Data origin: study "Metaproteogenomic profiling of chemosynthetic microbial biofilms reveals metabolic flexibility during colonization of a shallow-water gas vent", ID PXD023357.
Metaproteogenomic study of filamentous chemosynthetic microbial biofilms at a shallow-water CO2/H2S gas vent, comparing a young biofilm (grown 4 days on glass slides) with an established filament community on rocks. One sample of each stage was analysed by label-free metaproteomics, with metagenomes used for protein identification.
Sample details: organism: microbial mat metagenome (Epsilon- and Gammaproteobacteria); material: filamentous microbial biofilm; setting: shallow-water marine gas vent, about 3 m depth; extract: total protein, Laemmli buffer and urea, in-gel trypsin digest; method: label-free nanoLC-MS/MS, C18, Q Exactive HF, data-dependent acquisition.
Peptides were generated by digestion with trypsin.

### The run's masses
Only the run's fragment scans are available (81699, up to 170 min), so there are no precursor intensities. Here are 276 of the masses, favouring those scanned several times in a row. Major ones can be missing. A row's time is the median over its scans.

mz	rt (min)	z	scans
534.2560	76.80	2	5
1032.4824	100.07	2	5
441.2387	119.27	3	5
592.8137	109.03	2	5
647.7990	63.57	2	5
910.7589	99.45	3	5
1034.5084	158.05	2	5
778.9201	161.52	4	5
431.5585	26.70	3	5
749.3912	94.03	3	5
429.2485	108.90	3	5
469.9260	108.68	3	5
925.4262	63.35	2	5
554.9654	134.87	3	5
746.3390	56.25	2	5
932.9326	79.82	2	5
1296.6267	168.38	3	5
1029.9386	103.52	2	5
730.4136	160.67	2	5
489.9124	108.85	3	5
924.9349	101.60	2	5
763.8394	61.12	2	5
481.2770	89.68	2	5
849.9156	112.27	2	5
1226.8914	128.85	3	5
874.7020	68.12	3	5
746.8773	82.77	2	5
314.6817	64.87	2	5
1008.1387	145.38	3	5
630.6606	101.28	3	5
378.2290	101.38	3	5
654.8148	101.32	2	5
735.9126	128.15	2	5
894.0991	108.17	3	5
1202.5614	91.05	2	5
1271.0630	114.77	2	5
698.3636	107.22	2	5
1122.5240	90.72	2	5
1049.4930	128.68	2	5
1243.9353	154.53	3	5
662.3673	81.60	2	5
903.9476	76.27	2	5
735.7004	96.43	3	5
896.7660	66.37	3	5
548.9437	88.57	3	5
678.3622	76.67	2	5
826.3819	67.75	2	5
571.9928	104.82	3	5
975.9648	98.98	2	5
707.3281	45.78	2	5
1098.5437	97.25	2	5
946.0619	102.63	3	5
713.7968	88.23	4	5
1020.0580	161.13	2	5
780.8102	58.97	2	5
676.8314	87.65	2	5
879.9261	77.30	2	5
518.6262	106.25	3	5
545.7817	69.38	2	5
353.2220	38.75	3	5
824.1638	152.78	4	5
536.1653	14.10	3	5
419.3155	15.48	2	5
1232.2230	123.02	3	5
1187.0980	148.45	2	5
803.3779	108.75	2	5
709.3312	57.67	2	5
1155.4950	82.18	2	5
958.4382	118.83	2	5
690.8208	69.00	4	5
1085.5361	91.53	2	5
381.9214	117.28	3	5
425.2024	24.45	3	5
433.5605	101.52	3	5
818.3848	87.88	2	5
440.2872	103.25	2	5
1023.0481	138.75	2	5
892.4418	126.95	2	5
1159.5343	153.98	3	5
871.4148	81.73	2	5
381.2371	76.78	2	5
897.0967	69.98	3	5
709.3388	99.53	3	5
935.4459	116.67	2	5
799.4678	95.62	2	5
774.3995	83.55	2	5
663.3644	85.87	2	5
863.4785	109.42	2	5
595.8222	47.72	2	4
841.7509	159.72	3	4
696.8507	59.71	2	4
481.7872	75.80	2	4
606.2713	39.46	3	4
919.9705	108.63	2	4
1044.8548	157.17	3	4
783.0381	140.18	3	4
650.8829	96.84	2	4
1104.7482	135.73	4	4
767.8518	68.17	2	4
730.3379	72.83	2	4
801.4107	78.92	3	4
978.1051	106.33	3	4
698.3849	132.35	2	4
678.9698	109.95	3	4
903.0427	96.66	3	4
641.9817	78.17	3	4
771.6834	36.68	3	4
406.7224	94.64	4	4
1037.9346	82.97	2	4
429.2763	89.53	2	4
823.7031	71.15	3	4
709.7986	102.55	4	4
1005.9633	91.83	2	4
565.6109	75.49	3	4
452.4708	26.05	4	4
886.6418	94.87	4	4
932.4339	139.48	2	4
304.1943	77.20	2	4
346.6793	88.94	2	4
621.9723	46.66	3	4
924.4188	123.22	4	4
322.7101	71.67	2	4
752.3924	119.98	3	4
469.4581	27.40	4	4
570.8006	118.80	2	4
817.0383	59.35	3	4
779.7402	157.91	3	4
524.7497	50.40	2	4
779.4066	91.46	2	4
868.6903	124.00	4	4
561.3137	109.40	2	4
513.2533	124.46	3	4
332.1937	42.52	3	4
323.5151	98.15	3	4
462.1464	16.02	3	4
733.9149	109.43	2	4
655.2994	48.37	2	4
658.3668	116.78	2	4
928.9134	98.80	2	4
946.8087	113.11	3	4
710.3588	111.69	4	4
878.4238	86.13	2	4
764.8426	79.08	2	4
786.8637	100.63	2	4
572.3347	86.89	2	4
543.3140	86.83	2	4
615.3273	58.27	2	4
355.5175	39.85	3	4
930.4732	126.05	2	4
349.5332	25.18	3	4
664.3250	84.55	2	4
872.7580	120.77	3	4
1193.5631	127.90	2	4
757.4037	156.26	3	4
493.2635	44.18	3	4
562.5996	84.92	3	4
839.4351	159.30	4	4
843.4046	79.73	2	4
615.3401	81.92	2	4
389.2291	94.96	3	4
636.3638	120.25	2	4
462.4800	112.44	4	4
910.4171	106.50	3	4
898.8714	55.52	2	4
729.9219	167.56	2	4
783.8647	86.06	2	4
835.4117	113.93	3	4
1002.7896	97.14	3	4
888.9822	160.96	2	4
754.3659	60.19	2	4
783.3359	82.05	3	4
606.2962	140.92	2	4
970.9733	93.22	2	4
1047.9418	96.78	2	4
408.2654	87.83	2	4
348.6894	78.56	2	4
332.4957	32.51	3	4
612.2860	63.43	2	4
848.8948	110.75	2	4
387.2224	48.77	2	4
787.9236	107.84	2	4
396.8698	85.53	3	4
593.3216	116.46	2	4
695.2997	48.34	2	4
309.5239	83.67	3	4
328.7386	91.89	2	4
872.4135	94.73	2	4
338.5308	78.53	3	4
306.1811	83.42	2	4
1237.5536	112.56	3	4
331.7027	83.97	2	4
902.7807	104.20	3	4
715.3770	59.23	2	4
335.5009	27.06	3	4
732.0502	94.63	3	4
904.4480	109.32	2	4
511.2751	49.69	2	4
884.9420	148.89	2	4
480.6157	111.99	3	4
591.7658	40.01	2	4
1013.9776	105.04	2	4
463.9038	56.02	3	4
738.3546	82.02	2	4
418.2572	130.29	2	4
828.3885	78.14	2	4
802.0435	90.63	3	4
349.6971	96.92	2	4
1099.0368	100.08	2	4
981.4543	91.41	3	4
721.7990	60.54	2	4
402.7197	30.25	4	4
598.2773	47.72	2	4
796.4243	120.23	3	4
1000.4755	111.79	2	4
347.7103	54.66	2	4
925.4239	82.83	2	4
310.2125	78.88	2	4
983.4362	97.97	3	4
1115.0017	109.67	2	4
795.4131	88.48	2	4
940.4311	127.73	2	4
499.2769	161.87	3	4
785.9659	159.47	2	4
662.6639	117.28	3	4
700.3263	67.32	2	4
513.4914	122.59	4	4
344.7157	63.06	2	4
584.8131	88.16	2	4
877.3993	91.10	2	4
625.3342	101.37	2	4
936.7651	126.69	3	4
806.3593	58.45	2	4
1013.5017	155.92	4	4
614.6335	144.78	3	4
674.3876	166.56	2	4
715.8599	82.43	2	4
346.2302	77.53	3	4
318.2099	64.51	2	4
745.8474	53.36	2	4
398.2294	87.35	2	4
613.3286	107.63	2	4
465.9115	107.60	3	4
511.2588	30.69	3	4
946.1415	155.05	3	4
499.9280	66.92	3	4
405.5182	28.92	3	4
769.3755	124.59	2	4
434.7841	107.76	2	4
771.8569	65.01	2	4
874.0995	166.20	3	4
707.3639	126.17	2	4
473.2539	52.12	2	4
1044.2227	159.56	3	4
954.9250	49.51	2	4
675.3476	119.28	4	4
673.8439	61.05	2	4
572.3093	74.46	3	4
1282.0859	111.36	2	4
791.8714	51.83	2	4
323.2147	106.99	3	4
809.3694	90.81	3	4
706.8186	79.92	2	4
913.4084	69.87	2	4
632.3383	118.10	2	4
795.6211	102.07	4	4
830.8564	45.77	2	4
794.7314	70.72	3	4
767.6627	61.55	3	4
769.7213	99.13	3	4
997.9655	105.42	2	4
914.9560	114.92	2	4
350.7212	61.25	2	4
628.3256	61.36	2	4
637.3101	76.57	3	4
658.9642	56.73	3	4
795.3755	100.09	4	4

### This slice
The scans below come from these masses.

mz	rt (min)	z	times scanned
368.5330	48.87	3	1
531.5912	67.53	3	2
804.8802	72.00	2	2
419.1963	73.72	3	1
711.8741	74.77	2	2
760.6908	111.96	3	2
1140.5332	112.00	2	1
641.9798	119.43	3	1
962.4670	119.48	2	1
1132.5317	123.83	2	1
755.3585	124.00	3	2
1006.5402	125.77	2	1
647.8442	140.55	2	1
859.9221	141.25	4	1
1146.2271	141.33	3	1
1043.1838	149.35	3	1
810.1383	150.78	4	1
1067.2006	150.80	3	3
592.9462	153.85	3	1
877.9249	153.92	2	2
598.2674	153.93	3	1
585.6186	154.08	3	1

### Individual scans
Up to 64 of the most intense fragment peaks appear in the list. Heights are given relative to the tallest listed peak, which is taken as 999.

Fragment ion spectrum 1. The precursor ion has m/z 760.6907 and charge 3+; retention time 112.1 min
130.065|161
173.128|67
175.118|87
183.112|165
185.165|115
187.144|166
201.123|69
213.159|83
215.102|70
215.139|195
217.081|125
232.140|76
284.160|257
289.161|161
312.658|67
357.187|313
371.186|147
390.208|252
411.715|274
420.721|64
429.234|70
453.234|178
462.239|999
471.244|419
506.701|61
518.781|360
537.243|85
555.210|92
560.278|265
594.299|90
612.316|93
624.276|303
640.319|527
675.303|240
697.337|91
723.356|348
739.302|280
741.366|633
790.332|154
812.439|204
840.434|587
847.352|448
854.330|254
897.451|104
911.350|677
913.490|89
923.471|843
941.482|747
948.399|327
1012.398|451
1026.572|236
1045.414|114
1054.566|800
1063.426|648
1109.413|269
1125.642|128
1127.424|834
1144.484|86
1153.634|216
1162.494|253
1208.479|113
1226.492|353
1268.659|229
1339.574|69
Putative peptide: RAEPWTVTLVDTGDDSM[Oxidation]TGGR
Posterior probability: 99%
Peaks accounted for:
| m/z | ion |
|---|---|
| 173.128 | int TV-CO |
| 175.118 | y1 |
| 183.112 | int TV-H2O |
| 185.165 | int LV-CO |
| 187.144 | int TL-CO |
| 201.123 | int TV |
| 213.159 | int LV |
| 215.102 | int VD |
| 215.139 | int TL |
| 217.081 | int DT |
| 232.140 | y2 |
| 289.161 | y3 |
| 357.187 | b3 |
| 371.186 | b6^2 |
| 390.208 | y4 |
| 411.715 | b7-H2O^2 |
| 420.721 | b7^2 |
| 429.234 | int TLVD |
| 462.239 | b8-H2O^2 |
| 471.244 | b8^2 |
| 506.701 | y10^2 |
| 518.781 | b9-H2O^2 |
| 537.243 | y5 |
| 555.210 | y11-H2O^2 |
| 560.278 | y6-CH4SO |
| 624.276 | y6 |
| 640.319 | b5 |
| 675.303 | y7-CH4SO |
| 723.356 | b6-H2O |
| 739.302 | y7 |
| 741.366 | b6 |
| 790.332 | y8-CH4SO |
| 812.439 | a7 |
| 840.434 | b7 |
| 847.352 | y9-CH4SO |
| 854.330 | y8 |
| 911.350 | y9 |
| 913.490 | a8 |
| 923.471 | b8-H2O |
| 941.482 | b8 |
| 948.399 | y10-CH4SO |
| 1012.398 | y10 |
| 1026.572 | a9 |
| 1054.566 | b9 |
| 1063.426 | y11-CH4SO |
| 1109.413 | y11-H2O |
| 1125.642 | a10 |
| 1127.424 | y11 |
| 1153.634 | b10 |
| 1162.494 | y12-CH4SO |
| 1208.479 | y12-H2O |
| 1226.492 | y12 |
| 1268.659 | b11 |
| 1339.574 | y13 |

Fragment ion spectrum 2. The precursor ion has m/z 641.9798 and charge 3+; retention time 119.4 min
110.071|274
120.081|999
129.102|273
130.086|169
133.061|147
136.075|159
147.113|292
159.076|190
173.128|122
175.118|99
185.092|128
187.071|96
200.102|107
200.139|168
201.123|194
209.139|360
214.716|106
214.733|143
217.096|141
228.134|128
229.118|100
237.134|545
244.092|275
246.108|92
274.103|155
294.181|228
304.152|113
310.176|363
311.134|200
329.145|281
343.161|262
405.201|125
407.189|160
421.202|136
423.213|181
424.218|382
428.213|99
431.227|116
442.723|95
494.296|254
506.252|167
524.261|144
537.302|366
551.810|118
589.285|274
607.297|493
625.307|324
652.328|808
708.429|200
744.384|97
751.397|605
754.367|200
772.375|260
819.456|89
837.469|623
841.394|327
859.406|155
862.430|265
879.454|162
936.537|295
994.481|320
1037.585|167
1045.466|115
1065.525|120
Putative peptide: HVWTTFSADQVDLNYK
Posterior probability: 99%
Peaks accounted for:
| m/z | ion |
|---|---|
| 110.071 | Imm-H |
| 120.081 | Imm-F |
| 129.102 | y1-H2O |
| 130.086 | y1-NH3 |
| 136.075 | Imm-Y |
| 147.113 | y1 |
| 159.076 | int SA |
| 187.071 | int AD |
| 200.139 | int QV-CO |
| 201.123 | int DL-CO |
| 209.139 | a2 |
| 228.134 | int QV |
| 229.118 | int DL |
| 237.134 | b2 |
| 244.092 | int DQ |
| 274.103 | int SAD |
| 304.152 | b5-H2O^2 |
| 310.176 | y2 |
| 343.161 | int DQV |
| 405.201 | b3-H2O |
| 407.189 | y3-NH3 |
| 421.202 | b7-H2O^2 |
| 423.213 | b3 |
| 424.218 | y3 |
| 431.227 | y7-H2O^2 |
| 506.252 | b4-H2O |
| 524.261 | b4 |
| 537.302 | y4 |
| 607.297 | b5-H2O |
| 625.307 | b5 |
| 652.328 | y5 |
| 744.384 | a6 |
| 751.397 | y6 |
| 754.367 | b6-H2O |
| 772.375 | b6 |
| 841.394 | b7-H2O |
| 859.406 | b7 |
| 862.430 | y7-NH3 |
| 879.454 | y7 |
| 994.481 | y8 |
| 1045.466 | b9 |
| 1065.525 | y9 |

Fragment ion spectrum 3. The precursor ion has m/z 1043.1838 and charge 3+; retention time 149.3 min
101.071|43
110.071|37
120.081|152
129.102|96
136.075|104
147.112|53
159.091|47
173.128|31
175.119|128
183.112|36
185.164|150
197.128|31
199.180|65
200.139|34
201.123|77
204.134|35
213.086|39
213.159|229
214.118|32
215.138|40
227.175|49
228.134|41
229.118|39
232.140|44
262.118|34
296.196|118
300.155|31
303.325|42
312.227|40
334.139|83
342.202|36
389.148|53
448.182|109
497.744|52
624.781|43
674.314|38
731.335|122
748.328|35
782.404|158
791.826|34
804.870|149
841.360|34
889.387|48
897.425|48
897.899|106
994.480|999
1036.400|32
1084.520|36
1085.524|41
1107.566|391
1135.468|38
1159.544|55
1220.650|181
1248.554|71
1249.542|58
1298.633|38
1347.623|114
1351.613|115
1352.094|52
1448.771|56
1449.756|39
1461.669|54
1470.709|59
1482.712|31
Putative peptide: IVVSDAYHSEMVNFSDLIIPDTTYLER
Posterior probability: 90%
Peaks accounted for:
| m/z | ion |
|---|---|
| 110.071 | Imm-H |
| 120.081 | Imm-F |
| 136.075 | Imm-Y |
| 175.119 | y1 |
| 185.164 | a2 |
| 199.180 | int LI-CO |
| 201.123 | int DL-CO |
| 213.086 | int PD |
| 213.159 | b2 |
| 214.118 | int VN |
| 227.175 | int LI |
| 229.118 | int DL |
| 262.118 | int NF |
| 312.227 | b3 |
| 342.202 | int DLI |
| 497.744 | y8^2 |
| 782.404 | y6 |
| 889.387 | b16-NH3^2 |
| 897.425 | y7 |
| 897.899 | b16^2 |
| 994.480 | y8 |
| 1107.566 | y9 |
| 1220.650 | y10 |
| 1347.623 | b24-NH3^2 |
| 1448.771 | y12 |

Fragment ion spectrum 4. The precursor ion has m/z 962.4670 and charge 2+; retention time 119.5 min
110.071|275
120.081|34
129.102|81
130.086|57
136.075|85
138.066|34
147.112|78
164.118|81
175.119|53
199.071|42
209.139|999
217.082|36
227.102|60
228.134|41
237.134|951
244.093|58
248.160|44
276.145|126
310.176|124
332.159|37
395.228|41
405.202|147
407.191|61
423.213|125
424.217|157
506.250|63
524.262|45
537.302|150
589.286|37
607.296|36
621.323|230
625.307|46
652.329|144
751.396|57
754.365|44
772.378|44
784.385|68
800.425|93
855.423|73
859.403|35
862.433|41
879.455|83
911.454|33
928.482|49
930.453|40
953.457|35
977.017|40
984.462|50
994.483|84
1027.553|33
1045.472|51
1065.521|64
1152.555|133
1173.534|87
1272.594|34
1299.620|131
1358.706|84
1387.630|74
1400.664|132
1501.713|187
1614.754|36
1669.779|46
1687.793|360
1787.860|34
The same neutral mass as scan 2, in a different charge state and at about the same time. Recurring here: scan 2's y2, y3, y4, y5, y6, y7, y8 and y9.
Putative peptide: HVWTTFSADQVDLNYK
Posterior probability: 99%
Peaks accounted for:
| m/z | ion |
|---|---|
| 110.071 | Imm-H |
| 120.081 | Imm-F |
| 129.102 | y1-H2O |
| 130.086 | y1-NH3 |
| 136.075 | Imm-Y |
| 147.112 | y1 |
| 209.139 | a2 |
| 228.134 | int QV |
| 237.134 | b2 |
| 244.093 | int DQ |
| 310.176 | y2 |
| 405.202 | b3-H2O |
| 407.191 | y3-NH3 |
| 423.213 | b3 |
| 424.217 | y3 |
| 506.250 | b4-H2O |
| 524.262 | b4 |
| 537.302 | y4 |
| 607.296 | b5-H2O |
| 625.307 | b5 |
| 652.329 | y5 |
| 751.396 | y6 |
| 754.365 | b6-H2O |
| 772.378 | b6 |
| 859.403 | b7 |
| 862.433 | y7-NH3 |
| 879.455 | y7 |
| 930.453 | b8 |
| 953.457 | p-H2O^2 |
| 994.483 | y8 |
| 1045.472 | b9 |
| 1065.521 | y9 |
| 1152.555 | y10 |
| 1173.534 | b10 |
| 1272.594 | b11 |
| 1299.620 | y11 |
| 1387.630 | b12 |
| 1400.664 | y12 |
| 1501.713 | y13 |
| 1614.754 | b14 |
| 1669.779 | y14-H2O |
| 1687.793 | y14 |

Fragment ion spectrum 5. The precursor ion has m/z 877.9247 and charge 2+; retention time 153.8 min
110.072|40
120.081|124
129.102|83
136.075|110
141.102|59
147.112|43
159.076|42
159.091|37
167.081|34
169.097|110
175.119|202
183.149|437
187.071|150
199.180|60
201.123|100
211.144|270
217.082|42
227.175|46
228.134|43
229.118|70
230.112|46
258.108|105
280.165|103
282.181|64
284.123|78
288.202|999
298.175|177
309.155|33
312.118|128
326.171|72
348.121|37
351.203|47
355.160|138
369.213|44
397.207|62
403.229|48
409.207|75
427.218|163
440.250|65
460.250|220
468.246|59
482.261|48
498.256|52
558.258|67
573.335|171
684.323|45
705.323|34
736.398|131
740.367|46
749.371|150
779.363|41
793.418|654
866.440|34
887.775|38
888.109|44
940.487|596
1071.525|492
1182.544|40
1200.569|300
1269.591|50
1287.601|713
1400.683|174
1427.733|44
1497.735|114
Putative peptide: ADAPLSEMFGYIGDLR
Posterior probability: 99%
Peaks accounted for:
| m/z | ion |
|---|---|
| 120.081 | Imm-F |
| 136.075 | Imm-Y |
| 141.102 | int AP-CO |
| 159.076 | a2 |
| 169.097 | int AP |
| 175.119 | y1 |
| 183.149 | int PL-CO |
| 187.071 | b2 |
| 201.123 | int LS |
| 211.144 | int PL |
| 217.082 | int SE |
| 229.118 | int DL |
| 230.112 | a3 |
| 258.108 | b3 |
| 280.165 | int PLS-H2O |
| 282.181 | int APL |
| 284.123 | int DAP |
| 288.202 | y2 |
| 298.175 | int PLS |
| 348.121 | int SEM |
| 355.160 | b4 |
| 369.213 | int APLS |
| 397.207 | int DAPL |
| 403.229 | y3 |
| 427.218 | int PLSE |
| 440.250 | a5 |
| 460.250 | y4 |
| 468.246 | b5 |
| 558.258 | int PLSEM |
| 573.335 | y5 |
| 684.323 | b7 |
| 705.323 | int PLSEMF |
| 736.398 | y6 |
| 740.367 | y13-H2O^2 |
| 749.371 | y13^2 |
| 793.418 | y7 |
| 940.487 | y8 |
| 1071.525 | y9 |
| 1200.569 | y10 |
| 1269.591 | y11-H2O |
| 1287.601 | y11 |
| 1400.683 | y12 |
| 1497.735 | y13 |

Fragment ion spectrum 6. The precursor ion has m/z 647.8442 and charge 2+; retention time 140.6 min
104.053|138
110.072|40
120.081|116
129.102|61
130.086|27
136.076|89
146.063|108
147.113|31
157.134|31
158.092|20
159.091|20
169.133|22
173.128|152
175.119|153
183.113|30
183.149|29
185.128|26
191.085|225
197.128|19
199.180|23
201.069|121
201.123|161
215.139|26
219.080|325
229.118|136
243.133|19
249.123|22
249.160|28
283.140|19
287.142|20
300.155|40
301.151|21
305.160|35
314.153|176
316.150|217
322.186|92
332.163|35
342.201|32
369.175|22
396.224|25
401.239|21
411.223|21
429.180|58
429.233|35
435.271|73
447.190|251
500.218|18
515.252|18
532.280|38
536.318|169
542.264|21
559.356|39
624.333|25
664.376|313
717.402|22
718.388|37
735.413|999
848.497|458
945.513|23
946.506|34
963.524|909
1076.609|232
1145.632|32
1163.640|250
Putative peptide: MSIDIAQTIFR
Posterior probability: 99%
Peaks accounted for:
| m/z | ion |
|---|---|
| 104.053 | Imm-M |
| 120.081 | Imm-F |
| 157.134 | int IA-CO |
| 158.092 | y1-NH3 |
| 173.128 | int SI-CO |
| 175.119 | y1 |
| 183.113 | int SI-H2O |
| 185.128 | int IA |
| 191.085 | a2 |
| 197.128 | int TI-H2O |
| 201.069 | b2-H2O |
| 201.123 | int SI |
| 215.139 | int TI |
| 219.080 | b2 |
| 229.118 | int ID |
| 283.140 | int AQT-H2O |
| 300.155 | int DIA |
| 301.151 | int AQT |
| 305.160 | y2-NH3 |
| 314.153 | b3-H2O |
| 316.150 | int SID |
| 322.186 | y2 |
| 332.163 | b3 |
| 342.201 | int IDI |
| 429.180 | b4-H2O |
| 429.233 | int SIDI |
| 435.271 | y3 |
| 447.190 | b4 |
| 536.318 | y4 |
| 542.264 | b5-H2O |
| 664.376 | y5 |
| 717.402 | y6-H2O |
| 718.388 | y6-NH3 |
| 735.413 | y6 |
| 848.497 | y7 |
| 945.513 | y8-H2O |
| 946.506 | y8-NH3 |
| 963.524 | y8 |
| 1076.609 | y9 |
| 1145.632 | y10-H2O |
| 1163.640 | y10 |

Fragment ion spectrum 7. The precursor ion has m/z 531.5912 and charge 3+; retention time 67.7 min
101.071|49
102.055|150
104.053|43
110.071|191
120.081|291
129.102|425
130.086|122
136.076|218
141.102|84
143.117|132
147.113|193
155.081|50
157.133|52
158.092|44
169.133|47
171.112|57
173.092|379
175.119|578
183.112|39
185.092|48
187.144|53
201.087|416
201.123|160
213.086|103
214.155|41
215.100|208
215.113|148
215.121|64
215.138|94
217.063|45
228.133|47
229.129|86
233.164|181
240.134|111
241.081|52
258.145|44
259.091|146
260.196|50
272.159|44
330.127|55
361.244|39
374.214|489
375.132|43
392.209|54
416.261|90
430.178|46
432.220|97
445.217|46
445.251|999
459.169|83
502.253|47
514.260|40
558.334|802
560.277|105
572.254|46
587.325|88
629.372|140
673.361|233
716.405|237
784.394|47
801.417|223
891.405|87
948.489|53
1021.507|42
Putative peptide: AEEELGTM[Oxidation]SAIAGAAR
Posterior probability: 99%
Peaks accounted for:
| m/z | ion |
|---|---|
| 102.055 | Imm-E |
| 104.053 | Imm-M |
| 143.117 | int LG-CO |
| 158.092 | y1-NH3 |
| 171.112 | int LG |
| 173.092 | a2 |
| 175.119 | y1 |
| 201.087 | b2 |
| 229.129 | y2-NH3 |
| 241.081 | int EE-H2O |
| 259.091 | int EE |
| 272.159 | int LGT |
| 330.127 | b3 |
| 374.214 | y4 |
| 432.220 | y9^2 |
| 445.251 | y5 |
| 459.169 | b4 |
| 502.253 | y11-H2O^2 |
| 558.334 | y6 |
| 572.254 | b5 |
| 629.372 | y7 |
| 716.405 | y8 |
| 1021.507 | y11 |

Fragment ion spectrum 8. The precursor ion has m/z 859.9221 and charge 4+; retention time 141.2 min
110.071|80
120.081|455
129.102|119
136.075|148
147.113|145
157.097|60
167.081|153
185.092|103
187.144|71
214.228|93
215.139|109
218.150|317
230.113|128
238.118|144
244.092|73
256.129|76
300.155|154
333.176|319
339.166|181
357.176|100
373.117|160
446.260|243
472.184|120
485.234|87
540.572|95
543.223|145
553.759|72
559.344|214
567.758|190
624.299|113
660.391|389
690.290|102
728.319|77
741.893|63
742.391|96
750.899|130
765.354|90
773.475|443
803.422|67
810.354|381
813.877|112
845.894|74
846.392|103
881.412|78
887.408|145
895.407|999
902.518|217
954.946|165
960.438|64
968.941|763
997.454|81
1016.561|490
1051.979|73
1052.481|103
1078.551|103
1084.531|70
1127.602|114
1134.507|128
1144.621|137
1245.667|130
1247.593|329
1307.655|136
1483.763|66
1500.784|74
Putative peptide: YPEGGHAVWHLPC[Carbamidomethyl]DVAFPSATQNELTLIDAK
Posterior probability: 99%
Peaks accounted for:
| m/z | ion |
|---|---|
| 110.071 | Imm-H |
| 120.081 | Imm-F |
| 129.102 | y1-H2O |
| 136.075 | Imm-Y |
| 147.113 | y1 |
| 157.097 | int PS-CO |
| 167.081 | int PS-H2O |
| 185.092 | int PS |
| 187.144 | int LT-CO |
| 215.139 | int LT |
| 218.150 | y2 |
| 230.113 | int TQ |
| 238.118 | int PSA-H2O |
| 244.092 | int NE |
| 256.129 | int PSA |
| 300.155 | int IDA |
| 333.176 | y3 |
| 339.166 | int NEL-H2O |
| 357.176 | int NEL |
| 373.117 | int PC[Carbamidomethyl]D |
| 446.260 | y4 |
| 472.184 | int PC[Carbamidomethyl]DV |
| 485.234 | int QNEL |
| 540.572 | b14^3 |
| 543.223 | int PC[Carbamidomethyl]DVA |
| 559.344 | y5 |
| 567.758 | b10^2 |
| 624.299 | b11^2 |
| 660.391 | y6 |
| 690.290 | int PC[Carbamidomethyl]DVAF |
| 741.893 | y14-H2O^2 |
| 742.391 | y14-NH3^2 |
| 750.899 | y14^2 |
| 773.475 | y7 |
| 810.354 | b14^2 |
| 895.407 | b16^2 |
| 902.518 | y8 |
| 968.941 | b17^2 |
| 997.454 | b9 |
| 1016.561 | y9 |
| 1051.979 | b19-H2O^2 |
| 1052.481 | b19-H2O^2+i |
| 1127.602 | y10-NH3 |
| 1134.507 | b10 |
| 1144.621 | y10 |
| 1245.667 | y11 |
| 1247.593 | b11 |
| 1483.763 | y14-NH3 |
| 1500.784 | y14 |

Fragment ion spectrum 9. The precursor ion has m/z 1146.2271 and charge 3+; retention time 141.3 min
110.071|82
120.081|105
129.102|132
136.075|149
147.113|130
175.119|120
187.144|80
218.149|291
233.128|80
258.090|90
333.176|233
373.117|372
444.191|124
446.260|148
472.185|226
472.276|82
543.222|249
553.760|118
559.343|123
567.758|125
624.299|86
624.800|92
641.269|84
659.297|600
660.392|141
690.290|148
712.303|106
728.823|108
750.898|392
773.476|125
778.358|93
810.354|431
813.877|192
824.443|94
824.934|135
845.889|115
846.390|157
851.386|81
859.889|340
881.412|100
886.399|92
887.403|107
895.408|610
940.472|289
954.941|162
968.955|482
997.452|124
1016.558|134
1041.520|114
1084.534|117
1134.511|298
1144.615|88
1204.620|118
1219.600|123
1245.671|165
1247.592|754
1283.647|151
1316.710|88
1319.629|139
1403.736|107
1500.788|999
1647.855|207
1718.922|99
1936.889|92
Same neutral mass as scan 8, in a different charge state and at about the same time. The peaks in common include that scan's y5, y6, y7, y9, y10, y11, y14 and y14^2.
Putative peptide: YPEGGHAVWHLPC[Carbamidomethyl]DVAFPSATQNELTLIDAK
Posterior probability: 99%
Peaks accounted for:
| m/z | ion |
|---|---|
| 110.071 | Imm-H |
| 120.081 | Imm-F |
| 129.102 | y1-H2O |
| 136.075 | Imm-Y |
| 147.113 | y1 |
| 218.149 | y2 |
| 233.128 | a2 |
| 258.090 | int PC[Carbamidomethyl] |
| 333.176 | y3 |
| 373.117 | int PC[Carbamidomethyl]D |
| 446.260 | y4 |
| 472.185 | int PC[Carbamidomethyl]DV |
| 543.222 | int PC[Carbamidomethyl]DVA |
| 559.343 | y5 |
| 567.758 | b10^2 |
| 624.299 | b11^2 |
| 624.800 | b11^2+i |
| 641.269 | b6 |
| 660.392 | y6 |
| 690.290 | int PC[Carbamidomethyl]DVAF |
| 712.303 | b7 |
| 750.898 | y14^2 |
| 773.476 | y7 |
| 810.354 | b14^2 |
| 859.889 | b15^2 |
| 886.399 | b16-H2O^2 |
| 895.408 | b16^2 |
| 997.452 | b9 |
| 1016.558 | y9 |
| 1134.511 | b10 |
| 1144.615 | y10 |
| 1219.600 | a11 |
| 1245.671 | y11 |
| 1247.592 | b11 |
| 1316.710 | y12 |
| 1403.736 | y13 |
| 1500.788 | y14 |
| 1647.855 | y15 |
| 1936.889 | b17 |

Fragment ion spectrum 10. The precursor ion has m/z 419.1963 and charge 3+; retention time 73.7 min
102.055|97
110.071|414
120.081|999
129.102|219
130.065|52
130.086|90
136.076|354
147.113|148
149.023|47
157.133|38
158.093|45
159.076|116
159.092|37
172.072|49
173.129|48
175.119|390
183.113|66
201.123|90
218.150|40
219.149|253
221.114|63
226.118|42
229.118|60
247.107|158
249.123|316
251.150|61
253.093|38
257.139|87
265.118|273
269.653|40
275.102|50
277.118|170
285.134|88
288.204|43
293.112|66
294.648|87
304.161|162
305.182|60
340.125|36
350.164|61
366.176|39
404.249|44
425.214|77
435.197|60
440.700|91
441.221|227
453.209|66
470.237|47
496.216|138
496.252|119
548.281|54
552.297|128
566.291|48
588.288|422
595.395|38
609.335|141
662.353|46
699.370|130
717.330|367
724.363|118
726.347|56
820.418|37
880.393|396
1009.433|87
Putative peptide: VFEYEFHER
Posterior probability: 99%
Peaks accounted for:
| m/z | ion |
|---|---|
| 102.055 | Imm-E |
| 110.071 | Imm-H |
| 120.081 | Imm-F |
| 136.076 | Imm-Y |
| 158.093 | y1-NH3 |
| 175.119 | y1 |
| 219.149 | a2 |
| 221.114 | y3^2 |
| 249.123 | int FE-CO |
| 257.139 | int FH-CO |
| 265.118 | int EY-CO |
| 275.102 | int EY-H2O |
| 277.118 | int FE |
| 285.134 | int FH |
| 293.112 | int EY |
| 294.648 | y4^2 |
| 304.161 | y2 |
| 350.164 | y5-H2O^2 |
| 440.700 | y6^2 |
| 441.221 | y3 |
| 496.216 | y7-H2O^2 |
| 588.288 | y4 |
| 717.330 | y5 |
| 880.393 | y6 |
| 1009.433 | y7 |

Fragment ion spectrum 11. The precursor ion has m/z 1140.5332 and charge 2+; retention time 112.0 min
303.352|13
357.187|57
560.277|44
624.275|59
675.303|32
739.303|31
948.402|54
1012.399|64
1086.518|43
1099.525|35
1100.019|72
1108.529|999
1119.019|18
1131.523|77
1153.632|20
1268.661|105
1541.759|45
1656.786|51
Same neutral mass as scan 1, at another charge and at about the same time. Recurring here: that scan's b3, b10, b11, y6, y7 and y10.
Putative peptide: RAEPWTVTLVDTGDDSM[Oxidation]TGGR
Posterior probability: 90%
Peaks accounted for:
| m/z | ion |
|---|---|
| 357.187 | b3 |
| 560.277 | y6-CH4SO |
| 624.275 | y6 |
| 675.303 | y7-CH4SO |
| 739.303 | y7 |
| 948.402 | y10-CH4SO |
| 1012.399 | y10 |
| 1108.529 | p-CH4SO^2 |
| 1131.523 | p-H2O^2 |
| 1153.632 | b10 |
| 1268.661 | b11 |
| 1541.759 | b14 |
| 1656.786 | b15 |

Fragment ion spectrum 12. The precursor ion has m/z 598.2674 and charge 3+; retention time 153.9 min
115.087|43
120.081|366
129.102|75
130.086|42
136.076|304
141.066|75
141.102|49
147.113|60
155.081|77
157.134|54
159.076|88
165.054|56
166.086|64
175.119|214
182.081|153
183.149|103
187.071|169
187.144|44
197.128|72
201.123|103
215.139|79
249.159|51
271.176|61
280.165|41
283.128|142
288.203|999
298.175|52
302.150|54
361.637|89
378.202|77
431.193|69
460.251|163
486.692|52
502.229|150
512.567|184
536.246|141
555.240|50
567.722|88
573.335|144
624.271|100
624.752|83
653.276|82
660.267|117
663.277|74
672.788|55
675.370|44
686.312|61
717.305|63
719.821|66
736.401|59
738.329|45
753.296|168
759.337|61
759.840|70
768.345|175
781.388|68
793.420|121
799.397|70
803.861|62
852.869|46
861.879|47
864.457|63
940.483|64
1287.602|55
Compared with scan 5, the neutral mass is about 37.95 Da heavier. The peaks in common include scan 5's b2, y1, y2, y4, y5, y6, y7 and y8. Shifted by that mass, divided by the ion's charge: scan 5's y13^2 to 768.345.
Putative peptide: ADAPLSEMFGYIGDLR with a calcium ion in place of two protons (+37.947 Da) (unlocalised)
Posterior probability: 90%
Peaks accounted for:
| m/z | ion |
|---|---|
| 120.081 | Imm-F |
| 136.076 | Imm-Y |
| 159.076 | a2 |
| 175.119 | y1 |
| 187.071 | b2 |
| 201.123 | int LS |
| 271.176 | y2-NH3 |
| 280.165 | int PLS-H2O |
| 288.203 | y2 |
| 298.175 | int PLS |
| 460.251 | y4 |
| 512.567 | y13^3 |
| 536.246 | y14^3 |
| 573.335 | y5 |
| 663.277 | y11^2 |
| 719.821 | y12^2 |
| 736.401 | y6 |
| 759.337 | y13-H2O^2 |
| 759.840 | y13-NH3^2 |
| 768.345 | y13^2 |
| 793.420 | y7 |
| 803.861 | y14^2 |
| 852.869 | y15-NH3^2 |
| 940.483 | y8 |

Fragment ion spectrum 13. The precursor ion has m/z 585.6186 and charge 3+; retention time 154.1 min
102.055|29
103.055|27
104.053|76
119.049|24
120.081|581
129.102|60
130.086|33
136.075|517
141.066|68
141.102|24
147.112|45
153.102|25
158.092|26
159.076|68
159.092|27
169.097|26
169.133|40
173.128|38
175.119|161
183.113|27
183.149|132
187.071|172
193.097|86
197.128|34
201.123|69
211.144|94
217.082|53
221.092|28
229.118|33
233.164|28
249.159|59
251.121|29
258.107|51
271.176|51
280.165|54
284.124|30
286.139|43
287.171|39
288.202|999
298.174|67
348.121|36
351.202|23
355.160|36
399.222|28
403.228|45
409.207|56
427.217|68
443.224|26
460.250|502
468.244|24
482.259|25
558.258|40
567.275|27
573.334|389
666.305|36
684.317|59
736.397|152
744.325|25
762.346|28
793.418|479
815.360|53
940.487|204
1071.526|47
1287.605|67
Same neutral mass as scan 5, at another charge and at about the same time. The peaks in common include scan 5's y3, y4, y5, y6, y7, y8, y9 and y11.
Putative peptide: ADAPLSEMFGYIGDLR
Posterior probability: 99%
Peaks accounted for:
| m/z | ion |
|---|---|
| 102.055 | Imm-E |
| 104.053 | Imm-M |
| 120.081 | Imm-F |
| 136.075 | Imm-Y |
| 141.102 | int AP-CO |
| 158.092 | y1-NH3 |
| 159.076 | a2 |
| 169.097 | int AP |
| 173.128 | int LS-CO |
| 175.119 | y1 |
| 183.113 | int LS-H2O |
| 183.149 | int PL-CO |
| 187.071 | b2 |
| 193.097 | int GY-CO |
| 201.123 | int LS |
| 211.144 | int PL |
| 217.082 | int SE |
| 221.092 | int GY |
| 229.118 | int DL |
| 258.107 | b3 |
| 271.176 | y2-NH3 |
| 280.165 | int PLS-H2O |
| 284.124 | int DAP |
| 286.139 | int IGD |
| 287.171 | y5^2 |
| 288.202 | y2 |
| 298.174 | int PLS |
| 348.121 | int SEM |
| 355.160 | b4 |
| 399.222 | int IGDL |
| 403.228 | y3 |
| 427.217 | int PLSE |
| 443.224 | y4-NH3 |
| 460.250 | y4 |
| 468.244 | b5 |
| 558.258 | int PLSEM |
| 573.334 | y5 |
| 666.305 | b7-H2O |
| 684.317 | b7 |
| 736.397 | y6 |
| 793.418 | y7 |
| 815.360 | b8 |
| 940.487 | y8 |
| 1071.526 | y9 |
| 1287.605 | y11 |

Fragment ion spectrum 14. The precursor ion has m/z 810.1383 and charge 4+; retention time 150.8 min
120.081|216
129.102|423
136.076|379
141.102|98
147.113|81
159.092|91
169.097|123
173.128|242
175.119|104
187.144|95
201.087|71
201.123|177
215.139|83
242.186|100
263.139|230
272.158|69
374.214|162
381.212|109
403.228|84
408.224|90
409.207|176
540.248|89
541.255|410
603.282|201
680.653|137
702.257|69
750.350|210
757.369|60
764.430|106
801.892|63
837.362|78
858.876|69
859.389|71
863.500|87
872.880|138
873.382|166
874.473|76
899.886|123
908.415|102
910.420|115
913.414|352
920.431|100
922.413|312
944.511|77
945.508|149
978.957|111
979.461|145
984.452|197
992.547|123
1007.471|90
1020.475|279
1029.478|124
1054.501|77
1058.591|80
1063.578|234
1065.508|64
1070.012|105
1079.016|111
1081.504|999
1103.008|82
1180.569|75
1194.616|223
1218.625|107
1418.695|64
Putative peptide: LKEDAEAYLGETVTDAVITVPAYFNDAQR and a potassium ion in place of a proton (+37.956 Da), position not fixed by the fragments
Posterior probability: 90%
Peaks accounted for:
| m/z | ion |
|---|---|
| 120.081 | Imm-F |
| 136.076 | Imm-Y |
| 141.102 | int PA-CO |
| 169.097 | int PA |
| 173.128 | int TV-CO |
| 175.119 | y1 |
| 187.144 | int IT-CO |
| 201.087 | int AE |
| 201.123 | int TV |
| 215.139 | int IT |
| 242.186 | b2 |
| 374.214 | y3 |
| 541.255 | y9^2 |
| 603.282 | y5 |
| 750.350 | y6 |
| 757.369 | b7 |
| 837.362 | b15^2 |
| 859.389 | y15^2 |
| 872.880 | b16^2 |
| 873.382 | b16^2+i |
| 913.414 | y7 |
| 920.431 | b8 |
| 922.413 | b17^2 |
| 978.957 | b18^2 |
| 979.461 | b18^2+i |
| 984.452 | y8 |
| 1020.475 | b19-H2O^2 |
| 1029.478 | b19^2 |
| 1065.508 | y19-H2O^2 |
| 1070.012 | b20-H2O^2 |
| 1079.016 | b20^2 |
| 1081.504 | y9 |
| 1103.008 | y20^2 |
| 1180.569 | y10 |

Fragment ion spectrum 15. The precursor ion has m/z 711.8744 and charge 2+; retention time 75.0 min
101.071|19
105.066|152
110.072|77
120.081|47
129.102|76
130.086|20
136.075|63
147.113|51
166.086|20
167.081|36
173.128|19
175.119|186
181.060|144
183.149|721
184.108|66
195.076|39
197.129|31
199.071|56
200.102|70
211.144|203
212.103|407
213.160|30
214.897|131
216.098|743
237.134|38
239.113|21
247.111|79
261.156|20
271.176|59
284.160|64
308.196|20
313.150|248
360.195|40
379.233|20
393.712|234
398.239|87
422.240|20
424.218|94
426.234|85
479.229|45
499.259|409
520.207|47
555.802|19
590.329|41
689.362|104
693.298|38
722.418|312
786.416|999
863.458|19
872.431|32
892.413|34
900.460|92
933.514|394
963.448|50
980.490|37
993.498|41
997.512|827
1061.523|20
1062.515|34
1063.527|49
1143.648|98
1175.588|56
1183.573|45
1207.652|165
Putative peptide: SQPIPNPPLAM[Oxidation]NK
Posterior probability: 99%
Peaks accounted for:
| m/z | ion |
|---|---|
| 101.071 | Imm-Q |
| 129.102 | y1-H2O |
| 130.086 | y1-NH3 |
| 147.113 | y1 |
| 183.149 | int PI-CO |
| 184.108 | int PN-CO |
| 199.071 | b2-NH3 |
| 211.144 | int PI |
| 212.103 | int PN |
| 216.098 | b2 |
| 261.156 | y2 |
| 308.196 | int PIP |
| 313.150 | b3 |
| 379.233 | int PPLA |
| 393.712 | y7^2 |
| 398.239 | a4 |
| 422.240 | int PIPN |
| 426.234 | b4 |
| 479.229 | y4 |
| 499.259 | y9^2 |
| 555.802 | y10^2 |
| 590.329 | int PNPPLA |
| 689.362 | y6 |
| 722.418 | y7-CH4SO |
| 786.416 | y7 |
| 900.460 | y8 |
| 933.514 | y9-CH4SO |
| 980.490 | y9-NH3 |
| 997.512 | y9 |
| 1143.648 | y11-CH4SO |
| 1207.652 | y11 |

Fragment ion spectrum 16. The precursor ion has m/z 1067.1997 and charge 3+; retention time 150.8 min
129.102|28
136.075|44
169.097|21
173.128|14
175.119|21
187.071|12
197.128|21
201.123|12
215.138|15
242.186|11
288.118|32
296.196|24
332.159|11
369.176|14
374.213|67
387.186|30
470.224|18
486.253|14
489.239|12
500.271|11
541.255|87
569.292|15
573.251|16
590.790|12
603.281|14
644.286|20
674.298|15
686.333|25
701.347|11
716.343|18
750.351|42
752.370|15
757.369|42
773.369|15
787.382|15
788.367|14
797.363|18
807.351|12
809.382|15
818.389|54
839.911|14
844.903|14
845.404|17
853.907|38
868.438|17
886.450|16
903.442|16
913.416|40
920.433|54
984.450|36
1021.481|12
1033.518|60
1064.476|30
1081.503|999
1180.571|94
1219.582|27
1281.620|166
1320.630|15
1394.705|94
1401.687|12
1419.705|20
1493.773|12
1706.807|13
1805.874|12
Compared with scan 14, the neutral mass is about 37.95 Da lighter. Shared peaks include that scan's y3, y5, y6, y7, y8, y9, y9^2 and y10. Moved by the same mass, divided by the ion's charge: that scan's b15^2 to 818.389, b16^2 to 853.907, b17^2 to 903.442.
Putative peptide: LKEDAEAYLGETVTDAVITVPAYFNDAQR
Posterior probability: 99%
Peaks accounted for:
| m/z | ion |
|---|---|
| 136.075 | Imm-Y |
| 169.097 | int PA |
| 173.128 | int TV-CO |
| 175.119 | y1 |
| 187.071 | int DA |
| 197.128 | int VP |
| 201.123 | int TV |
| 215.138 | int IT |
| 242.186 | b2 |
| 288.118 | int GET |
| 332.159 | int PAY |
| 374.213 | y3 |
| 387.186 | int GETV |
| 486.253 | b4 |
| 489.239 | y4 |
| 541.255 | y9^2 |
| 590.790 | y10^2 |
| 603.281 | y5 |
| 686.333 | b6 |
| 701.347 | b13-H2O^2 |
| 750.351 | y6 |
| 752.370 | b14-NH3^2 |
| 757.369 | b7 |
| 809.382 | b15-H2O^2 |
| 818.389 | b15^2 |
| 844.903 | b16-H2O^2 |
| 845.404 | b16-H2O^2+i |
| 853.907 | b16^2 |
| 903.442 | b17^2 |
| 913.416 | y7 |
| 920.433 | b8 |
| 984.450 | y8 |
| 1033.518 | b9 |
| 1064.476 | y9-NH3 |
| 1081.503 | y9 |
| 1180.571 | y10 |
| 1219.582 | b11 |
| 1281.620 | y11 |
| 1320.630 | b12 |
| 1394.705 | y12 |
| 1401.687 | b13-H2O |
| 1419.705 | b13 |
| 1493.773 | y13 |
| 1706.807 | b16 |
| 1805.874 | b17 |

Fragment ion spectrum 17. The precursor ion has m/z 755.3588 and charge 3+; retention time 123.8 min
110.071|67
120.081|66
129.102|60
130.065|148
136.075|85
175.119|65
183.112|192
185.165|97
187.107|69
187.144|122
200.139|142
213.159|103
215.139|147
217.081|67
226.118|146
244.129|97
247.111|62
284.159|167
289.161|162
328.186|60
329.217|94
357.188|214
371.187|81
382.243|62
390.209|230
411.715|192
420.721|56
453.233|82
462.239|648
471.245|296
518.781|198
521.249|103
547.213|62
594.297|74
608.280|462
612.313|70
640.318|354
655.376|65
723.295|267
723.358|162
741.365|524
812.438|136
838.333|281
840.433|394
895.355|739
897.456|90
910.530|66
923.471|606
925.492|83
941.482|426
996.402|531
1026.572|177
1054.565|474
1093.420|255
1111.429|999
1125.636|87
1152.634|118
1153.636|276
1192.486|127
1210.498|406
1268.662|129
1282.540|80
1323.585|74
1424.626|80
Compared with scan 1, the neutral mass is about 16.00 Da lighter. Recurring here: scan 1's b8, b8^2, b9, b10, b11, y1, y3 and y4. Moved by the same mass: scan 1's y5 to 521.249, y6 to 608.280, y8 to 838.333, y9 to 895.355, y10 to 996.402.
Putative peptide: RAEPWTVTLVDTGDDSMTGGR
Posterior probability: 99%
Peaks accounted for:
| m/z | ion |
|---|---|
| 175.119 | y1 |
| 185.165 | int LV-CO |
| 187.144 | int TL-CO |
| 213.159 | int LV |
| 215.139 | int TL |
| 217.081 | int DT |
| 289.161 | y3 |
| 328.186 | int LVD |
| 357.188 | b3 |
| 371.187 | b6^2 |
| 390.209 | y4 |
| 411.715 | b7-H2O^2 |
| 420.721 | b7^2 |
| 462.239 | b8-H2O^2 |
| 471.245 | b8^2 |
| 518.781 | b9-H2O^2 |
| 521.249 | y5 |
| 547.213 | y11-H2O^2 |
| 608.280 | y6 |
| 640.318 | b5 |
| 723.358 | b6-H2O |
| 741.365 | b6 |
| 812.438 | a7 |
| 838.333 | y8 |
| 840.433 | b7 |
| 895.355 | y9 |
| 923.471 | b8-H2O |
| 941.482 | b8 |
| 996.402 | y10 |
| 1026.572 | a9 |
| 1054.565 | b9 |
| 1093.420 | y11-H2O |
| 1111.429 | y11 |
| 1125.636 | a10 |
| 1153.636 | b10 |
| 1192.486 | y12-H2O |
| 1210.498 | y12 |
| 1268.662 | b11 |
| 1323.585 | y13 |
| 1424.626 | y14 |

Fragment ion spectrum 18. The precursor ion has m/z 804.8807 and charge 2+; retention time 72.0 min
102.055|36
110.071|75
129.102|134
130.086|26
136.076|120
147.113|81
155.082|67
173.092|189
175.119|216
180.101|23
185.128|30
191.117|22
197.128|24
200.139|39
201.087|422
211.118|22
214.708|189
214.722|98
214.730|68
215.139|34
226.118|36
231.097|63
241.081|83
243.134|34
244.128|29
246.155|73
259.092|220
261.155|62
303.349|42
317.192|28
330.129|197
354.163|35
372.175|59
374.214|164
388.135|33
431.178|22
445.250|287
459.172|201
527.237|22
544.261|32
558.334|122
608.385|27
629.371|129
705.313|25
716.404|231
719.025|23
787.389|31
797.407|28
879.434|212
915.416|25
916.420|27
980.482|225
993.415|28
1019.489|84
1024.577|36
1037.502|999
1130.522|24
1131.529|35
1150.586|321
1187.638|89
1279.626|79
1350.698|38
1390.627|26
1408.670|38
Compared with scan 7, this peptide measures about 16.00 Da heavier. Recurring here: scan 7's b3, b4, y1, y4, y5, y6, y7 and y8. Moved by the same mass: scan 7's y11 to 1037.502.
Putative peptide: AEEELGTM[Dioxidation]SAIAGAAR
Posterior probability: 90%
Peaks accounted for:
| m/z | ion |
|---|---|
| 102.055 | Imm-E |
| 173.092 | a2 |
| 175.119 | y1 |
| 185.128 | int AI |
| 201.087 | b2 |
| 215.139 | int EL-CO |
| 231.097 | int EE-CO |
| 241.081 | int EE-H2O |
| 243.134 | int EL |
| 246.155 | y2 |
| 259.092 | int EE |
| 317.192 | y3 |
| 330.129 | b3 |
| 354.163 | int EEL-H2O |
| 372.175 | int EEL |
| 374.214 | y4 |
| 388.135 | int EEE |
| 431.178 | a4 |
| 445.250 | y5 |
| 459.172 | b4 |
| 558.334 | y6 |
| 629.371 | y7 |
| 716.404 | y8 |
| 879.434 | y9 |
| 980.482 | y10 |
| 1019.489 | y11-H2O |
| 1037.502 | y11 |
| 1150.586 | y12 |
| 1279.626 | y13 |
| 1408.670 | y14 |

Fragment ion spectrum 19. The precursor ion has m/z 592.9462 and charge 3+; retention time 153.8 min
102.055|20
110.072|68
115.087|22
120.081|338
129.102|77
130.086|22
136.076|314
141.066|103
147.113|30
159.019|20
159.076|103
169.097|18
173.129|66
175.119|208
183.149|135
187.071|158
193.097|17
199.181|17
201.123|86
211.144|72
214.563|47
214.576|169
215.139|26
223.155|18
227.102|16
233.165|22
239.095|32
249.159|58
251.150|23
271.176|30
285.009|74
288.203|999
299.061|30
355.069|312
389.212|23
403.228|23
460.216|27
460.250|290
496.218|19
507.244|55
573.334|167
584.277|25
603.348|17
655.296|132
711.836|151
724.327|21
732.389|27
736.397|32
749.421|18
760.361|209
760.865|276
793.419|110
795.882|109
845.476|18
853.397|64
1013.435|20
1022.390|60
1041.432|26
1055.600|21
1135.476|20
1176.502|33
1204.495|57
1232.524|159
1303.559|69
Relative to scan 5, the neutral mass is about 21.98 Da heavier. Shared peaks include that scan's b2, y1, y2, y3, y4, y5, y6 and y7. Moved by the same mass, divided by the ion's charge: that scan's y13^2 to 760.361.
Putative peptide: ADAPLSEMFGYIGDLR, carrying a sodium ion in place of a proton (+21.982 Da) at an undetermined site
Posterior probability: 90%
Peaks accounted for:
| m/z | ion |
|---|---|
| 120.081 | Imm-F |
| 136.076 | Imm-Y |
| 159.076 | a2 |
| 169.097 | int AP |
| 173.129 | int LS-CO |
| 175.119 | y1 |
| 183.149 | int PL-CO |
| 187.071 | b2 |
| 201.123 | int LS |
| 211.144 | int PL |
| 271.176 | y2-NH3 |
| 288.203 | y2 |
| 403.228 | y3 |
| 460.250 | y4 |
| 507.244 | y13^3 |
| 573.334 | y5 |
| 655.296 | y11^2 |
| 711.836 | y12^2 |
| 736.397 | y6 |
| 760.361 | y13^2 |
| 760.865 | y13^2+i |
| 793.419 | y7 |
| 795.882 | y14^2 |
| 853.397 | y15^2 |
| 1013.435 | a10 |
| 1041.432 | b10 |
| 1176.502 | a11 |
| 1204.495 | b11 |

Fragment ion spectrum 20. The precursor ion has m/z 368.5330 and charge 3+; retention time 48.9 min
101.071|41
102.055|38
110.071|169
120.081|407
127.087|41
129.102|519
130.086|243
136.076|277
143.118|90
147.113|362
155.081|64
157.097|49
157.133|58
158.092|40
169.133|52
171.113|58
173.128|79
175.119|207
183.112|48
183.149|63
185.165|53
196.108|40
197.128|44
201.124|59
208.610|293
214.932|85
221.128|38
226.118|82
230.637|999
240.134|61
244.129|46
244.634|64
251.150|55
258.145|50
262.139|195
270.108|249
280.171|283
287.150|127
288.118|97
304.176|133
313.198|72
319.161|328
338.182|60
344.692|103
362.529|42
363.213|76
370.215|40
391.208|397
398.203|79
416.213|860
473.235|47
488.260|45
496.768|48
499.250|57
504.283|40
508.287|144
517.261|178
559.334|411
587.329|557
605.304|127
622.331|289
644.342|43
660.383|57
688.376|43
Putative peptide: FRSPVTPGDK
Posterior probability: 99%
Peaks accounted for:
| m/z | ion |
|---|---|
| 120.081 | Imm-F |
| 127.087 | int PG-CO |
| 129.102 | y1-H2O |
| 130.086 | y1-NH3 |
| 147.113 | y1 |
| 155.081 | int PG |
| 169.133 | int PV-CO |
| 173.128 | int VT-CO |
| 183.112 | int VT-H2O |
| 196.108 | b3^2 |
| 197.128 | int PV |
| 201.124 | int VT |
| 208.610 | y4^2 |
| 244.129 | y2-H2O |
| 244.634 | b4^2 |
| 262.139 | y2 |
| 270.108 | int PGD |
| 287.150 | b2-NH3 |
| 304.176 | b2 |
| 319.161 | y3 |
| 344.692 | b6^2 |
| 362.529 | p-H2O^3 |
| 363.213 | a3 |
| 391.208 | b3 |
| 398.203 | y4-H2O |
| 416.213 | y4 |
| 488.260 | b4 |
| 499.250 | y5-H2O |
| 517.261 | y5 |
| 559.334 | a5 |
| 587.329 | b5 |
| 660.383 | a6 |
| 688.376 | b6 |

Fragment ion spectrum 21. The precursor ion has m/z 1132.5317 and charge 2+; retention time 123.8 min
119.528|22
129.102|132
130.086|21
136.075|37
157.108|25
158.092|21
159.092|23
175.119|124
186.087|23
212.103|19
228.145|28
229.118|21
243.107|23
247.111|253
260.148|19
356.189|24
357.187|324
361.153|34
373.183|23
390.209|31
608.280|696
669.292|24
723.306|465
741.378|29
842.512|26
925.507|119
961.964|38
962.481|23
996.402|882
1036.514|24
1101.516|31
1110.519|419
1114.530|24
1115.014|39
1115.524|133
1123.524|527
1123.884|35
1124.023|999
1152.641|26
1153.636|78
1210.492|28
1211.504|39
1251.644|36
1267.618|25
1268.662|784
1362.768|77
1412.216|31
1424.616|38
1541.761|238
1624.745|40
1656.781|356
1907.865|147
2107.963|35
Same neutral mass as scan 17, in a different charge state and at about the same time. Shared peaks include that scan's b10, b11, y1, y4, y6, y10, y12 and y14.
Putative peptide: RAEPWTVTLVDTGDDSMTGGR
Posterior probability: 99%
Peaks accounted for:
| m/z | ion |
|---|---|
| 157.108 | y1-H2O |
| 158.092 | y1-NH3 |
| 159.092 | Imm-W |
| 175.119 | y1 |
| 228.145 | b2 |
| 357.187 | b3 |
| 373.183 | y4-NH3 |
| 390.209 | y4 |
| 608.280 | y6 |
| 723.306 | y7 |
| 996.402 | y10 |
| 1123.524 | p-H2O^2 |
| 1124.023 | p-NH3^2 |
| 1153.636 | b10 |
| 1210.492 | y12 |
| 1211.504 | y12+i |
| 1251.644 | b11-NH3 |
| 1268.662 | b11 |
| 1424.616 | y14 |
| 1541.761 | b14 |
| 1624.745 | y16 |
| 1656.781 | b15 |
| 1907.865 | y18 |
| 2107.963 | y20 |

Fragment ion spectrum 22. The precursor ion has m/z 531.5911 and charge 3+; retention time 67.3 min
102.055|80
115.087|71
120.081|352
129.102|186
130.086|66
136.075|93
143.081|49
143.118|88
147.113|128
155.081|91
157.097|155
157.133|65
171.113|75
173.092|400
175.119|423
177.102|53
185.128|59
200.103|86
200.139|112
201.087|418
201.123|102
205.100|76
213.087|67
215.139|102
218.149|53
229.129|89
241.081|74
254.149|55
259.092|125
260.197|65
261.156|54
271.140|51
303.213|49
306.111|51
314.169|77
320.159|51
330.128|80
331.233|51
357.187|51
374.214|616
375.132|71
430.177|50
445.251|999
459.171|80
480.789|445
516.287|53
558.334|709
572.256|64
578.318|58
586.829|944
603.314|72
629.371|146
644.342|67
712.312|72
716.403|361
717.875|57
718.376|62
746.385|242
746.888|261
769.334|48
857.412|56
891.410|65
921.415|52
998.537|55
Same precursor as scan 7 and at about the same time. Recurring here: scan 7's b4, b5, y1, y4, y5, y6, y7 and y8.
Putative peptide: AEEELGTM[Oxidation]SAIAGAAR
Posterior probability: 99%
Peaks accounted for:
| m/z | ion |
|---|---|
| 102.055 | Imm-E |
| 115.087 | int AA-CO |
| 143.081 | int AA |
| 143.118 | int LG-CO |
| 157.133 | int AI-CO |
| 171.113 | int LG |
| 173.092 | a2 |
| 175.119 | y1 |
| 185.128 | int AI |
| 200.103 | int AGA |
| 201.087 | b2 |
| 229.129 | y2-NH3 |
| 241.081 | int EE-H2O |
| 259.092 | int EE |
| 271.140 | int AGAA |
| 306.111 | int GTM[Oxidation] |
| 330.128 | b3 |
| 357.187 | y4-NH3 |
| 374.214 | y4 |
| 445.251 | y5 |
| 459.171 | b4 |
| 558.334 | y6 |
| 572.256 | b5 |
| 629.371 | y7 |
| 712.312 | b7-H2O |
| 716.403 | y8 |

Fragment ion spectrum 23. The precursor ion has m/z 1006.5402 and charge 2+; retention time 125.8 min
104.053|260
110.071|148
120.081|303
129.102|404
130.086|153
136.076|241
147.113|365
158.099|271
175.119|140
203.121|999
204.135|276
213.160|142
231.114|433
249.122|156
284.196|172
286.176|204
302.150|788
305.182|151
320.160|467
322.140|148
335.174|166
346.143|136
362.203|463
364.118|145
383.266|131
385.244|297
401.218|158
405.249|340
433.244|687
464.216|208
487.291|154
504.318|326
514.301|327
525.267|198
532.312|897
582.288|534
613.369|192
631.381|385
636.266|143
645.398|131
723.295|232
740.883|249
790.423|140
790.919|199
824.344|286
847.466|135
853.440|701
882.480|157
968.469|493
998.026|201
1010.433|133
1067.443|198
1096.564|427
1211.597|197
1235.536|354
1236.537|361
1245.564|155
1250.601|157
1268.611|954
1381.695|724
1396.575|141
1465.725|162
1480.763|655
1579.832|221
Putative peptide: FTALVVIGDKN[Deamidated]GTIGYGTGK
Posterior probability: 99%
Peaks accounted for:
| m/z | ion |
|---|---|
| 120.081 | Imm-F |
| 129.102 | y1-H2O |
| 130.086 | y1-NH3 |
| 136.076 | Imm-Y |
| 147.113 | y1 |
| 204.135 | y2 |
| 213.160 | int LV |
| 231.114 | b2-H2O |
| 249.122 | b2 |
| 284.196 | int ALV |
| 286.176 | int TAL |
| 302.150 | b3-H2O |
| 305.182 | y3 |
| 320.160 | b3 |
| 322.140 | int YGT |
| 362.203 | y4 |
| 383.266 | int ALVV |
| 385.244 | int TALV |
| 405.249 | a4 |
| 433.244 | b4 |
| 504.318 | a5 |
| 514.301 | b5-H2O |
| 525.267 | y5 |
| 532.312 | b5 |
| 582.288 | y6 |
| 613.369 | b6-H2O |
| 631.381 | b6 |
| 740.883 | y15^2 |
| 790.423 | y16^2 |
| 790.919 | y16^2+i |
| 853.440 | y9 |
| 882.480 | y18^2 |
| 968.469 | y10 |
| 998.026 | p-NH3^2 |
| 1096.564 | y11 |
| 1211.597 | y12 |
| 1250.601 | y13-H2O |
| 1268.611 | y13 |
| 1381.695 | y14 |
| 1480.763 | y15 |
| 1579.832 | y16 |

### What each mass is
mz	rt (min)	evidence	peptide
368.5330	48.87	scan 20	FRSPVTPGDK
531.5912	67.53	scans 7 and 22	AEEELGTM[Oxidation]SAIAGAAR
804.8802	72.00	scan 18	AEEELGTM[Dioxidation]SAIAGAAR
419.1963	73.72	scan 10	VFEYEFHER
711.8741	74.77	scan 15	SQPIPNPPLAM[Oxidation]NK
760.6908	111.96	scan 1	RAEPWTVTLVDTGDDSM[Oxidation]TGGR
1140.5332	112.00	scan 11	RAEPWTVTLVDTGDDSM[Oxidation]TGGR
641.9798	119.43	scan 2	HVWTTFSADQVDLNYK
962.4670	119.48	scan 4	HVWTTFSADQVDLNYK
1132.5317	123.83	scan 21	RAEPWTVTLVDTGDDSMTGGR
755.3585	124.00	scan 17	RAEPWTVTLVDTGDDSMTGGR
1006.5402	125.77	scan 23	FTALVVIGDKN[Deamidated]GTIGYGTGK
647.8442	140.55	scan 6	MSIDIAQTIFR
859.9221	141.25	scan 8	YPEGGHAVWHLPC[Carbamidomethyl]DVAFPSATQNELTLIDAK
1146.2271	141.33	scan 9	YPEGGHAVWHLPC[Carbamidomethyl]DVAFPSATQNELTLIDAK
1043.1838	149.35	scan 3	IVVSDAYHSEMVNFSDLIIPDTTYLER
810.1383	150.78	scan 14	LKEDAEAYLGETVTDAVITVPAYFNDAQR with a potassium ion in place of a proton (+37.956 Da) (unlocalised)
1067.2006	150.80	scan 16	LKEDAEAYLGETVTDAVITVPAYFNDAQR
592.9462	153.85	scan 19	ADAPLSEMFGYIGDLR + a sodium ion in place of a proton (+21.982 Da) (site open)
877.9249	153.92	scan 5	ADAPLSEMFGYIGDLR
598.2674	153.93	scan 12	ADAPLSEMFGYIGDLR with a calcium ion in place of two protons (+37.947 Da) (unlocalised)
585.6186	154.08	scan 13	ADAPLSEMFGYIGDLR